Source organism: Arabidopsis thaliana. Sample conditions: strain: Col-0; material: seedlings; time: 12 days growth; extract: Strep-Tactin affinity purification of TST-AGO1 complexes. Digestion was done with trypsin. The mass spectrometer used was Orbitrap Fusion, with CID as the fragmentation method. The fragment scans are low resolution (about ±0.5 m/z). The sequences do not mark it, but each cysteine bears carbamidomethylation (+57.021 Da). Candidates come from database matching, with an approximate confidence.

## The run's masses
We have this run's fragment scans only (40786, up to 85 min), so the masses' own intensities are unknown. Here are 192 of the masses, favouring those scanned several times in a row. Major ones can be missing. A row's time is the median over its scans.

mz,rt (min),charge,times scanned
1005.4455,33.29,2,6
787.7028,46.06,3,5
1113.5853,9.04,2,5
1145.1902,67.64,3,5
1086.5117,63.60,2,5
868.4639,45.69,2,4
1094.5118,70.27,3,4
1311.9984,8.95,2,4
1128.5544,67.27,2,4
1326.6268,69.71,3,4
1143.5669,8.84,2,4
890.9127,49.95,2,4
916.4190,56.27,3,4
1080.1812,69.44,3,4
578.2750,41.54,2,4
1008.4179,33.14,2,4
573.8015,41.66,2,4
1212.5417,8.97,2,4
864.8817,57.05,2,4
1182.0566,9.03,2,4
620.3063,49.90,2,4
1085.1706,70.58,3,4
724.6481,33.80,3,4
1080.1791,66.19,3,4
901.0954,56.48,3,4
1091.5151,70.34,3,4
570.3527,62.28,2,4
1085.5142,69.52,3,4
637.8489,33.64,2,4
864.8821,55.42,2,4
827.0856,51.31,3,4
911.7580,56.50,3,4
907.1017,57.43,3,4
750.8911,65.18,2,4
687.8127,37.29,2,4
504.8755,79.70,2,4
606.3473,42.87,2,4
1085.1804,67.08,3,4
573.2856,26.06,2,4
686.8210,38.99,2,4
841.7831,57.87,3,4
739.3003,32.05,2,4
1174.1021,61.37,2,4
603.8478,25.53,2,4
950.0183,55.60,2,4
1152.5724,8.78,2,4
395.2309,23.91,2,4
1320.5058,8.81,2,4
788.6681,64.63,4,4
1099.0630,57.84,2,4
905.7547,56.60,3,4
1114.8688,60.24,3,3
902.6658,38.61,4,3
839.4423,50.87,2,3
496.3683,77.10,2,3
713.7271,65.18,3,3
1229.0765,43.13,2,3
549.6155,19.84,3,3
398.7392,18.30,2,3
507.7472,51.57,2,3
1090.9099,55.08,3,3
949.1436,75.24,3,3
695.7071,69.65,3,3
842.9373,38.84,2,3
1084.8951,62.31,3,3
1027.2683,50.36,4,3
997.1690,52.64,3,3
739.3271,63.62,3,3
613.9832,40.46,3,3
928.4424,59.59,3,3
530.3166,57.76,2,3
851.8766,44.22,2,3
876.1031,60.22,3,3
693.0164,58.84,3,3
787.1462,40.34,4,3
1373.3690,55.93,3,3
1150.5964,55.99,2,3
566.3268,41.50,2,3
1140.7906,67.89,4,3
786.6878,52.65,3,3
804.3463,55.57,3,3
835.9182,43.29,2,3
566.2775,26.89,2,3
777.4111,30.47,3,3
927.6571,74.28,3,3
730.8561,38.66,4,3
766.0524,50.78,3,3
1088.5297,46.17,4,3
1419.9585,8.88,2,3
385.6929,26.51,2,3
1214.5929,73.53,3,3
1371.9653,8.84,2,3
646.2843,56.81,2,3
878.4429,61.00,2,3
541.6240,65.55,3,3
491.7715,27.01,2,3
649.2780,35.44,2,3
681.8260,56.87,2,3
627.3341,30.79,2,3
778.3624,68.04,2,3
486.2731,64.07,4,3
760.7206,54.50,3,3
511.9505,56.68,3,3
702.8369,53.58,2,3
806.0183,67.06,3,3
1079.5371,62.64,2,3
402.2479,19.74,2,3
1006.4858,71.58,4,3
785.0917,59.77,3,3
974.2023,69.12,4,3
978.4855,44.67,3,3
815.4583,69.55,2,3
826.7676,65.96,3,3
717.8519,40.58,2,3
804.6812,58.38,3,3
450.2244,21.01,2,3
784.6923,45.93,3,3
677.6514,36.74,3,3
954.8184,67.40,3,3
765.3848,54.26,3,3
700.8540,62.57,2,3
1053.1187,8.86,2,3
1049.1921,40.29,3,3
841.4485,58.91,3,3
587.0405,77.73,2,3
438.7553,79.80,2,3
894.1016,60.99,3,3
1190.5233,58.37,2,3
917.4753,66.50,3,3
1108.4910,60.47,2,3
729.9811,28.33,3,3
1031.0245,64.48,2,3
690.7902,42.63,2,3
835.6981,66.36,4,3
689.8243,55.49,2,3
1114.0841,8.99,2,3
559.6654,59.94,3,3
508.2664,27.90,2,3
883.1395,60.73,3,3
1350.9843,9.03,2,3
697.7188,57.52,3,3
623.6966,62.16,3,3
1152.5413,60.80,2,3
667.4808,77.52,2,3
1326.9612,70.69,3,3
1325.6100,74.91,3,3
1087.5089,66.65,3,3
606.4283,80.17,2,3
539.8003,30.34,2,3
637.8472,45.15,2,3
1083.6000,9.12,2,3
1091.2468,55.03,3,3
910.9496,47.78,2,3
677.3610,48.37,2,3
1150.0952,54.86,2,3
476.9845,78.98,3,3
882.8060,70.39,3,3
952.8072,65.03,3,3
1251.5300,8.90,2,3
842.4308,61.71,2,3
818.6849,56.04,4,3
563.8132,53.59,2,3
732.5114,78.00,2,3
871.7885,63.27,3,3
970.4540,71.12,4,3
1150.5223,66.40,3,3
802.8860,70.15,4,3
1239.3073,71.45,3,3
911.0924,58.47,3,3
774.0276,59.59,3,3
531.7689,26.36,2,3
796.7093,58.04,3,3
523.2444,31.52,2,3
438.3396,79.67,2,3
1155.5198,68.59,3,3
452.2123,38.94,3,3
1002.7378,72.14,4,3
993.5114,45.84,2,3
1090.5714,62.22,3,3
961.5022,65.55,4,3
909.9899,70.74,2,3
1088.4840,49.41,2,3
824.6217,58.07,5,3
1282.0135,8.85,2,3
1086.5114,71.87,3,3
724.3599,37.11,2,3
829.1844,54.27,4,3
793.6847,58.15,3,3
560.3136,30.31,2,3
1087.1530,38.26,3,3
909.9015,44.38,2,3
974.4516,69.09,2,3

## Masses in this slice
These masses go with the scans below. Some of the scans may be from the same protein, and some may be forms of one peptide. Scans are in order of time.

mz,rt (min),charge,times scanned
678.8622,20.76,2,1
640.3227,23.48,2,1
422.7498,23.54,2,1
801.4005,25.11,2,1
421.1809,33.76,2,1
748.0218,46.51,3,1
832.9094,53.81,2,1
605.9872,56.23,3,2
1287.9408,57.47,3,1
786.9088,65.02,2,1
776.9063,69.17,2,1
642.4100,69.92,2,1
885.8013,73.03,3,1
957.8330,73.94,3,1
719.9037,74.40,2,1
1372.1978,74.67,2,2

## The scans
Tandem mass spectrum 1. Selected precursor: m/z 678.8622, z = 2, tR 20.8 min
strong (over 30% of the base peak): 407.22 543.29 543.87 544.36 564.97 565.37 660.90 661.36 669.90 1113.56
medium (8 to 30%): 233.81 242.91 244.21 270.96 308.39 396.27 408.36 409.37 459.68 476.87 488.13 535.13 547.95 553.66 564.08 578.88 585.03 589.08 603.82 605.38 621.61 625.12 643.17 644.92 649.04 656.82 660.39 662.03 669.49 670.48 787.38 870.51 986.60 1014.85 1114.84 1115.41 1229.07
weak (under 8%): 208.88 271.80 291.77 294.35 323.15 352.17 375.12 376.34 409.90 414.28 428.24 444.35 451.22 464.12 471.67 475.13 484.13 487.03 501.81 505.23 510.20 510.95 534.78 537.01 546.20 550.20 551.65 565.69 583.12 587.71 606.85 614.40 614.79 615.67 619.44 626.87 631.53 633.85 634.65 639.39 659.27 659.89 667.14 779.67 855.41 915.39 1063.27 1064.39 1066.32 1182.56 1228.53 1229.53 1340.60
Annotated peaks: y2 +PK 244.21, y8 787.38, y9 +Q 915.39, y10 +A 986.60, y11 +E 1115.41, y12 +I 1228.53, b8 870.51, b11 +SGV 1113.56, a4 414.28, p-18^2 669.90
Assignment: KIEAQGQDSGVPK
Probability: 0.99

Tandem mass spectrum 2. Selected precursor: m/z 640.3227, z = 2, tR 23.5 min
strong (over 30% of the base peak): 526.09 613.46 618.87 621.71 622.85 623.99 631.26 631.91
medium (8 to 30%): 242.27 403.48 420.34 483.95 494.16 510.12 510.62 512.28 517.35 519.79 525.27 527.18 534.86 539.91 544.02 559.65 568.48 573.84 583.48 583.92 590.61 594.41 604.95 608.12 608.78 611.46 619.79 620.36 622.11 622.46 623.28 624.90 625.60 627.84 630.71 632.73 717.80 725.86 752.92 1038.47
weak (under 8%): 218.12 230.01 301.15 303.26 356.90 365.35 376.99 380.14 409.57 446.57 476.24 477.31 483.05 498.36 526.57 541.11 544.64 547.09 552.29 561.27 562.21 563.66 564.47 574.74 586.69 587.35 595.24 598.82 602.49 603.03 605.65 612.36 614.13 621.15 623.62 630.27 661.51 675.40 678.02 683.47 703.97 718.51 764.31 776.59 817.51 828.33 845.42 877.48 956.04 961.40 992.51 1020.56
Annotated peaks: no assignments
Assignment: none found

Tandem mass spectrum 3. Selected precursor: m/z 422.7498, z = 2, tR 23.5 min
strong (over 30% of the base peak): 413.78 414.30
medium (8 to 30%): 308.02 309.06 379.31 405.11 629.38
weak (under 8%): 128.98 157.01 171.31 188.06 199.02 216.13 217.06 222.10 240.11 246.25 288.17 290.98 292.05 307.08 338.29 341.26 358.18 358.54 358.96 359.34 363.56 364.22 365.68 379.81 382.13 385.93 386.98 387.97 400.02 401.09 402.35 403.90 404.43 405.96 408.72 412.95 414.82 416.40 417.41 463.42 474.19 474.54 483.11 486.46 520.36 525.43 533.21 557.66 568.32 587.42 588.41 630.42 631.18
Annotated peaks: y2 +LR 288.17, y5 +LDA 587.42, b2-18 240.11, p-18^2 413.78, y5 isotope 588.41
Assignment: KELDALR
Probability: 0.50
Alternative assignments: ESAVVALR (confidence 0.10); something else (confidence 0.40)

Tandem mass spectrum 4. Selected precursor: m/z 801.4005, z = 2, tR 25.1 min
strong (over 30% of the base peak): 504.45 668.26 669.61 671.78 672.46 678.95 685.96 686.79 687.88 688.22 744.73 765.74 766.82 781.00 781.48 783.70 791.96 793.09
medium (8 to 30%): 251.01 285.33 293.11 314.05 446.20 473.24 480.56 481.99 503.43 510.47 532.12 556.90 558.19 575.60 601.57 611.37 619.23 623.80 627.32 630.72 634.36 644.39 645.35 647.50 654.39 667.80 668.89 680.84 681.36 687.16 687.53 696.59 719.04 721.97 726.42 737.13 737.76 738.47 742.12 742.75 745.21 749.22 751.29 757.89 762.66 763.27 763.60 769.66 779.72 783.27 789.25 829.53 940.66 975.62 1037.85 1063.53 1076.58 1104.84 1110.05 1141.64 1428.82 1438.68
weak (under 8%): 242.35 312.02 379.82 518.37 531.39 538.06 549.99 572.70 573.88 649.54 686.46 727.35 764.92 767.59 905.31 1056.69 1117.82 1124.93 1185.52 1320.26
Annotated peaks: y4 504.45, y9 975.62, y12^2 +QQE 680.84, y13^2 +Q 744.73, b2 +LQ 242.35, b5 +QQE 627.32, b11 1185.52, b6-17 738.47, p-18^2 791.96
Assignment: LQQQEQQSGASELR
Probability: 0.45
Alternative assignments: something else (confidence 0.55)

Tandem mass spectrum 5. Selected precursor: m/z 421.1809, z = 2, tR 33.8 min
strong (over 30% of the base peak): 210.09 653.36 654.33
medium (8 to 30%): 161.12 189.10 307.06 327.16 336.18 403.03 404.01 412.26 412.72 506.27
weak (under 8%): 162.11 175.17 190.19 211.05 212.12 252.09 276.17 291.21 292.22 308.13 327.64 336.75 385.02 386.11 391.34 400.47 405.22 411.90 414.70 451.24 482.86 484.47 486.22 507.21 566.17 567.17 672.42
Annotated peaks: y1 +R 175.17, y2 +T 276.17, y4 +DD 506.27, y5 +F 653.36, y5^2 327.16, b2 +GM 189.10, b3 +F 336.18, b4 +D 451.24, b5 +D 566.17, a2 161.12, p-18^2 412.26, y4 isotope 507.21, b5 isotope 567.17, y5 isotope 654.33
Assignment: GMFDDTR
Probability: 0.99

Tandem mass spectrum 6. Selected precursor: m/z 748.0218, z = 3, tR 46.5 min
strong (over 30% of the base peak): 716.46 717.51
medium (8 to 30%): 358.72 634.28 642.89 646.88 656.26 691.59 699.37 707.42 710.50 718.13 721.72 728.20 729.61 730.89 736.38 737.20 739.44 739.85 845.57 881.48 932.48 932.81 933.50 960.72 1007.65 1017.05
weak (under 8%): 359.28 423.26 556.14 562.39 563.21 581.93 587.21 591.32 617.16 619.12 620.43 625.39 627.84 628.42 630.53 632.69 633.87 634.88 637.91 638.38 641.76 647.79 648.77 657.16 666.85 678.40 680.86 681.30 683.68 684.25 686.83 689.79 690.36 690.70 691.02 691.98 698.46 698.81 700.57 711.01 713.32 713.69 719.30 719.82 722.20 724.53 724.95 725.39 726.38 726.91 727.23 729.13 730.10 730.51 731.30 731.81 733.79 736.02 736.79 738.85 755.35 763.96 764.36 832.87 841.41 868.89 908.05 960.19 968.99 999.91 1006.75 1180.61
Annotated peaks: y5 562.39, y7 +PG 716.46, y7^2 358.72, y8 +E 845.57, y9 +S 932.48, y14^2 710.50, b12^2 656.26, b12-18^2 646.88, b13^2 or y7-17 699.37, y7 isotope 717.51
Assignment: GMFDDTRSSISISEPGSQTAR
Probability: 0.90

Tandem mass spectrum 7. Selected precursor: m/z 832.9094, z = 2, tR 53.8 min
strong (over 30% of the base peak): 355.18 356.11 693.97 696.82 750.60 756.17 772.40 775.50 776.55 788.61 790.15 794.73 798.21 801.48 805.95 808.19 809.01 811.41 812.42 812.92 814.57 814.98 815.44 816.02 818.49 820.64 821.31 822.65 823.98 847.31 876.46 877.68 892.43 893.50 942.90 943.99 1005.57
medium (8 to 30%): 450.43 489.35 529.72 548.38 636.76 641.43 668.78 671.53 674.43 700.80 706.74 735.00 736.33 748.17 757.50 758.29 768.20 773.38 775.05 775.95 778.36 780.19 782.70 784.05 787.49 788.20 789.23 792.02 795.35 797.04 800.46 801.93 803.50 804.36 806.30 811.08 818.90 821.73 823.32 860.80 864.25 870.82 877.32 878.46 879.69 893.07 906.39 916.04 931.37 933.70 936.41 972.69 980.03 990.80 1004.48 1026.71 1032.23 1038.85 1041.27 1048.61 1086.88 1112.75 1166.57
Annotated peaks: no assignments
Assignment: unknown

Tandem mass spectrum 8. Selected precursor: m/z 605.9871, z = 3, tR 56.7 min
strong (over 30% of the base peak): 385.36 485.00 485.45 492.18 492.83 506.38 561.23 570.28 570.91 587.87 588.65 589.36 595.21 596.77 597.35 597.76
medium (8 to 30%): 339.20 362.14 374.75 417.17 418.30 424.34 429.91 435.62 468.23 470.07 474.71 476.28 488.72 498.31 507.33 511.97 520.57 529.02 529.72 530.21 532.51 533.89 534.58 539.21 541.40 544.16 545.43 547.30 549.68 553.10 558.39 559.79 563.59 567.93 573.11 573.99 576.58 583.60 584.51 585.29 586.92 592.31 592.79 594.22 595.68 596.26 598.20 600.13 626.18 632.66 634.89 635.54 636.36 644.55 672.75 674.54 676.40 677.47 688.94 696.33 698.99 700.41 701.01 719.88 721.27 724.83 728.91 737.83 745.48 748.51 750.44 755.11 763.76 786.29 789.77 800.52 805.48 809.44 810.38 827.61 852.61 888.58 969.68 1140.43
Annotated peaks: y4 417.17, y5 +L 530.21, y6 +F 677.47, y7 +A 748.51, y8 +G 805.48, b8^2 506.38, b10^2 +GA 570.28, b12^2 +FL 700.41, b13^2 +G 728.91, b5-18 589.36, b3-18 or y6^2 339.20
Assignment: SRLSYEQFGAFLGNVK
Probability: 0.99

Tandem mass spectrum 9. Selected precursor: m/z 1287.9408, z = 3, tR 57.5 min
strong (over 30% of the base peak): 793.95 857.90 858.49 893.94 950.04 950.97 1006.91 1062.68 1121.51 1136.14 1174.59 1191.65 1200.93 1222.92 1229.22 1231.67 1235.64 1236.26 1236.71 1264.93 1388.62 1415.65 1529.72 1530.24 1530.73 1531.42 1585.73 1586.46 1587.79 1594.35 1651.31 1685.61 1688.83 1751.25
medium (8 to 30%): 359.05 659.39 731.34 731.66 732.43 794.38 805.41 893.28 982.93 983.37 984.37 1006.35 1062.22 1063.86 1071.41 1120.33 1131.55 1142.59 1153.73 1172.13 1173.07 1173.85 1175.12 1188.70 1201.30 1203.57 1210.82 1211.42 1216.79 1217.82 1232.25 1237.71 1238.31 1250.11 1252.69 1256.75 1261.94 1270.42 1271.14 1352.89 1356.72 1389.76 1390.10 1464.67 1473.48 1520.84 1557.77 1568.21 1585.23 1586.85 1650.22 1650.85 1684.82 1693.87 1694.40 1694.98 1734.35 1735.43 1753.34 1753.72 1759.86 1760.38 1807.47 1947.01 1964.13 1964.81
Annotated peaks: y3 +PSR 359.05, y6 +PFQ 731.34, y12 1388.62, y14 +PT 1586.46, y14^2 793.95, y15^2 +K 857.90, y17^2 +IA 950.04, y18^2 +I 1006.91, y20^2 +TQ 1121.51, y23^2 +AGT 1235.64, y25^2 +QN 1356.72, y30^2 1650.22, y32^3 +MS 1173.07, y33^3 +M 1216.79, b7 805.41, b18^2 982.93, b6-18 659.39, y9 or y29^3 1062.68, y12 isotope 1389.76
Assignment: TLMMSLQDDDQNAGTTQIIAKPTPNDDDTPFQPSR
Probability: 0.90

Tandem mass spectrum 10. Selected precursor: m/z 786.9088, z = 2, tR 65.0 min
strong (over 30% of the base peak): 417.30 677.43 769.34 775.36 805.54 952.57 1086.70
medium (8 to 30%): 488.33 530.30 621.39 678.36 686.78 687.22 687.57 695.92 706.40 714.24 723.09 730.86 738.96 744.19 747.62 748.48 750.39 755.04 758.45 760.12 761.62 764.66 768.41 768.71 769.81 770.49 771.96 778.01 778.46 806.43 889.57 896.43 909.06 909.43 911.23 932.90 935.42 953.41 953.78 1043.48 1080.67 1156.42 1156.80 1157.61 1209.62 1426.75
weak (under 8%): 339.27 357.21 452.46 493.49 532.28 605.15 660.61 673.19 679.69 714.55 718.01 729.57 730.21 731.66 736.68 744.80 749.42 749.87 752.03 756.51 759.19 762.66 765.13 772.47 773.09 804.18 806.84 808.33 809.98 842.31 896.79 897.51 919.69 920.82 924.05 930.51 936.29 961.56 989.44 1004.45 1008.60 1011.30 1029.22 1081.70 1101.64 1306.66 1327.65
Against scan 8, this peptide measures about 243.14 Da lighter. The peaks in common include that scan's y4, y5, y6, y7 and y8.
Annotated peaks: y4 417.30, y5 +L 530.30, y6 +F 677.43, y7 +A 748.48, y8 +G 805.54, y9 +F 952.57, y10 +Q 1080.67, y11 +E 1209.62, b5 621.39, b6 +F 768.41, b8 +GA 896.43, b9 +F 1043.48, b12 +LGN 1327.65, b13 +V 1426.75, b6-18 750.39, b7-17 808.33, p-18^2 778.01, y6 isotope 678.36, y7 isotope 749.42, y8 isotope 806.43, y9 isotope 953.41, y10 isotope 1081.70
Assignment: LSYEQFGAFLGNVK
Probability: 0.99

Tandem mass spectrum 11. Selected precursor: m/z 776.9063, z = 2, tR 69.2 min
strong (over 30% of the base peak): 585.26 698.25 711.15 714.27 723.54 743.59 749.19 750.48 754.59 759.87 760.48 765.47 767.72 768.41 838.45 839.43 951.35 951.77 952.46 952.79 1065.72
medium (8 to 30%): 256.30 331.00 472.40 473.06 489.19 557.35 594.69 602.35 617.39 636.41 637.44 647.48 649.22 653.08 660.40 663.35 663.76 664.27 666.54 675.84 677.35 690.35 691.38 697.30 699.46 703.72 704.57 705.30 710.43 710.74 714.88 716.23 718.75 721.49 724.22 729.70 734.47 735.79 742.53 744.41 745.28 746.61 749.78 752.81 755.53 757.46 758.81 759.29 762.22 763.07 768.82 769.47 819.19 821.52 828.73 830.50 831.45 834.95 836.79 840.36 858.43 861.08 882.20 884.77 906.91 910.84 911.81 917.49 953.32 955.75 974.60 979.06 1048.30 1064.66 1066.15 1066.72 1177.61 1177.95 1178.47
Annotated peaks: y5 636.41, y6 +S 723.54, y7 +D 838.45, y8 +L 951.35, y9 +L 1064.66, y10 +L 1177.61, b5 489.19, b6 +L 602.35, b8 +LD 830.50, b9 +S 917.49, b5-17 472.40, p-18^2 767.72, y7 isotope 839.43
Assignment: GNGFLLLDSDFNIK
Probability: 0.99

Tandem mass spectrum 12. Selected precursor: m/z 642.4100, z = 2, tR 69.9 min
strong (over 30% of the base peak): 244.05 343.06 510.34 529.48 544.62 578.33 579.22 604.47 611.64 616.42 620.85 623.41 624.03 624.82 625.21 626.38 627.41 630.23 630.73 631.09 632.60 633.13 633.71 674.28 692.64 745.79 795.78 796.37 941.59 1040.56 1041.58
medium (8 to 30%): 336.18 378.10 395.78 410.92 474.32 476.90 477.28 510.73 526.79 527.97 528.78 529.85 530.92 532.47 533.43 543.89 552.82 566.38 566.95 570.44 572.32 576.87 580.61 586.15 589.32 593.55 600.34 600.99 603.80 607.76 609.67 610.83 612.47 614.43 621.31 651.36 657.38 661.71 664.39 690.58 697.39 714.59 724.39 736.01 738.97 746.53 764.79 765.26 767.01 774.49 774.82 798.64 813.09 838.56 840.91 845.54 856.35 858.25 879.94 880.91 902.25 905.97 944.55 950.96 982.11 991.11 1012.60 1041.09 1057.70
Annotated peaks: y2 +PK 244.05, y3 +V 343.06, y5 +NI 570.44, y7 +FG 774.49, y9 +GL 944.55, y10 +I 1057.70, y10^2 529.48, b5 510.34, b6 +F 657.38, b9 +GNI 941.59, b10 +V 1040.56, p-18^2 633.71
Assignment: ILIGLFGNIVPK
Probability: 0.99

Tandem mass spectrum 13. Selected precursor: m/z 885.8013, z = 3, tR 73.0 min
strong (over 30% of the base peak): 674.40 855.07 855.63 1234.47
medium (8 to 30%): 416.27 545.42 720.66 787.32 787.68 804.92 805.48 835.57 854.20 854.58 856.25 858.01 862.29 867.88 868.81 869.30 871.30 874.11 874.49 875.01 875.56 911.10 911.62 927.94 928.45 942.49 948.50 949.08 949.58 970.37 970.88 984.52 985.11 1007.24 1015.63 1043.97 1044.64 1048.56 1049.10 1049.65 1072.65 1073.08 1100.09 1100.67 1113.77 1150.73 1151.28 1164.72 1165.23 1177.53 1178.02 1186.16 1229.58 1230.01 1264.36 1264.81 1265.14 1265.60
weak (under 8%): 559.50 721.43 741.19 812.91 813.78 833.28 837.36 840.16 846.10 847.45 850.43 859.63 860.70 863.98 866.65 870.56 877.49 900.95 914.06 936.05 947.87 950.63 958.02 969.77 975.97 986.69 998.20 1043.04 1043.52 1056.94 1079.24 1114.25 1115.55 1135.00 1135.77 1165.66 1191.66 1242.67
Annotated peaks: y5 559.50, y7 +FE 835.57, y8 +I 948.50, y14^2 855.07, y17^2 +GGD 969.77, y18^2 +F 1043.04, y22^2 1264.36, b14^2 804.92, b15^2 +V 854.58, b16^2 +I 911.10, b17^2 +F 984.52, b18^2 +E 1049.10
Assignment: KAEEIFGGDNRDLYVIFEGLITR
Probability: 0.90

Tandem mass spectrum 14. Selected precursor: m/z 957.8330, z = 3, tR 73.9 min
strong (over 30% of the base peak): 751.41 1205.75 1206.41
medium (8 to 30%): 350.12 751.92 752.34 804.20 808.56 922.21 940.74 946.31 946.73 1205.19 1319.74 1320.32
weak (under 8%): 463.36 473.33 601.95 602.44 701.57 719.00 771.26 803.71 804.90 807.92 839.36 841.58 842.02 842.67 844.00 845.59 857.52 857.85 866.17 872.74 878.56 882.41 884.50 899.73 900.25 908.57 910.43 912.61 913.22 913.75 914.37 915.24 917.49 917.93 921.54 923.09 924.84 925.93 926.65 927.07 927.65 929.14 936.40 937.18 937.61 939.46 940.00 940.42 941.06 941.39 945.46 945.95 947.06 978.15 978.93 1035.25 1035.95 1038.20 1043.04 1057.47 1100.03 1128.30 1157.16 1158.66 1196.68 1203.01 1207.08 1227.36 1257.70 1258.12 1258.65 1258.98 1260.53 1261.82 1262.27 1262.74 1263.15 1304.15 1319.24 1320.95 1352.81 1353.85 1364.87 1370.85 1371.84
Annotated peaks: y4 473.33, y13^2 751.41, y21^2 1205.19, b3 +SFD 350.12, b7 804.20, b8 +L 917.49, b10 +LQ 1158.66, b11 +V 1257.70, b12 +L 1370.85, b12 isotope 1371.84
Assignment: SFDLPDELLQVLPSDPFEQLDVARK
Probability: 0.99

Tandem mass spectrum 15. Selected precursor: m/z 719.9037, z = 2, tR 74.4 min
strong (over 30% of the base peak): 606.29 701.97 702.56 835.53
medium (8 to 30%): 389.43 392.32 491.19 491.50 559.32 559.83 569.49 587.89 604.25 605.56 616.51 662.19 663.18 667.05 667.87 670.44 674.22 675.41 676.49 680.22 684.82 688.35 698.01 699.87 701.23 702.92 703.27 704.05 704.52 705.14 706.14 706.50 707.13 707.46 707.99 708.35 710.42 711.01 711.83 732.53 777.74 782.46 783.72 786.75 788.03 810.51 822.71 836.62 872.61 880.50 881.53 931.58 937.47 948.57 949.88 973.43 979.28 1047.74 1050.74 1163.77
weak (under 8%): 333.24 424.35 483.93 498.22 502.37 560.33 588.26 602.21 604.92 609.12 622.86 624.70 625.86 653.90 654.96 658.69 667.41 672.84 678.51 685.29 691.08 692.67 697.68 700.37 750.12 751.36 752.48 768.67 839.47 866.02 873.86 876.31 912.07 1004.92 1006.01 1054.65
Compared with scan 13, the neutral mass is about 1216.59 Da lighter. Shared peaks include that scan's y5, y7 and y8.
Annotated peaks: y3 +ITR 389.43, y4 +L 502.37, y5 +G 559.32, y6 +E 688.35, y7 +F 835.53, y8 +I 948.57, y9 +V 1047.74, y10^2 +Y 606.29, b3 +DLY 392.32, b4 +V 491.19, b5 +I 604.25, b7 +FE 880.50, b8 +G 937.47, b9 +L 1050.74, b10 +I 1163.77, y6-18 670.44, y8-17 931.58, p-18^2 711.01, y7 isotope 836.62, b7 isotope 881.53
Assignment: DLYVIFEGLITR
Probability: 0.99

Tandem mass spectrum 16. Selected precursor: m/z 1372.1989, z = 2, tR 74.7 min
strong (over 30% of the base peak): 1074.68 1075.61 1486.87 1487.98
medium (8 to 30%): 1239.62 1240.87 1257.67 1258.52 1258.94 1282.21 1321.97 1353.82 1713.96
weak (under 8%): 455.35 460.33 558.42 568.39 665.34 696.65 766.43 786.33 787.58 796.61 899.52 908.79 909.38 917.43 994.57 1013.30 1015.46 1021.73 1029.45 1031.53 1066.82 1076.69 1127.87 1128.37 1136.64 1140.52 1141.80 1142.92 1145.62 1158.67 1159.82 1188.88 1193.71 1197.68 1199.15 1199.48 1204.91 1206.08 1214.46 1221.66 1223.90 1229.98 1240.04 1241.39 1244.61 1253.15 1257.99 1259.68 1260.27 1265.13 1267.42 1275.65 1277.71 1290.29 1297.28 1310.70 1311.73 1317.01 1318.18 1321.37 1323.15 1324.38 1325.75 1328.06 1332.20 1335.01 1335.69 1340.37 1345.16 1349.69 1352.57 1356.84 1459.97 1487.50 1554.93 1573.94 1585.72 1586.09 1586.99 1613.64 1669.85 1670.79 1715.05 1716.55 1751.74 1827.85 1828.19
Against scan 14, this peptide measures about 128.09 Da lighter. Shared peaks include scan 14's b8, b10 and b11.
Annotated peaks: y4 460.33, y9 1074.68, y13 1486.87, y15 +QV 1713.96, b8 917.43, b10 +LQ 1158.67, b11 +V 1257.67, b14 +LPS 1554.93, b15 +D 1669.85, b7-18 786.33, b8-18 899.52, b11-18 1239.62, b11-17 1240.87, b12-17 1353.82, y9 isotope 1075.61, b15 isotope 1670.79, y15 isotope 1715.05
Assignment: SFDLPDELLQVLPSDPFEQLDVAR
Probability: 0.90

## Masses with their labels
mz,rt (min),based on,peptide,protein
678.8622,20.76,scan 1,KIEAQGQDSGVPK,CYP21-2
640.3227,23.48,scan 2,not assigned,-
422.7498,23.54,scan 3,KELDALR (uncertain),-
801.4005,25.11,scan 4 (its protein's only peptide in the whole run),LQQQEQQSGASELR (only a guess),"BZIP domain-containing protein (A0A178WMD0), if the peptide is right (rests on one peptide)"
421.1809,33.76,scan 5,GMFDDTR,At4g15545
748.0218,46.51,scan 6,GMFDDTRSSISISEPGSQTAR,At4g15545
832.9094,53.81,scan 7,not assigned,-
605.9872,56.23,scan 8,SRLSYEQFGAFLGNVK,At4g15545
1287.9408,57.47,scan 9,TLMMSLQDDDQNAGTTQIIAKPTPNDDDTPFQPSR,At4g15545
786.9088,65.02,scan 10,LSYEQFGAFLGNVK,At4g15545
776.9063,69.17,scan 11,GNGFLLLDSDFNIK,SBP1
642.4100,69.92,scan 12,ILIGLFGNIVPK,CYP21-2
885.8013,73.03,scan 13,KAEEIFGGDNRDLYVIFEGLITR,At4g15545
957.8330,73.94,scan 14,SFDLPDELLQVLPSDPFEQLDVARK,At4g15545
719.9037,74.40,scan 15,DLYVIFEGLITR,At4g15545
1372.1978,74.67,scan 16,SFDLPDELLQVLPSDPFEQLDVAR,At4g15545

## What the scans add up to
- Scans 1 and 12: 2 peptides of Peptidyl-prolyl cis-trans isomerase CYP21-2 (CYP21-2, Q8L8W5). These scans cover residues 75-86 and 203-215 of its 228 residues.
- Scans 5, 6, 8, 9, 10, 13, 14, 15 and 16: 9 peptides of Uncharacterized protein At4g15545 (At4g15545, Q93W28). These scans cover residues 21-45, 134-168, 248-268, 282-297 and 312-334 of its 337 residues.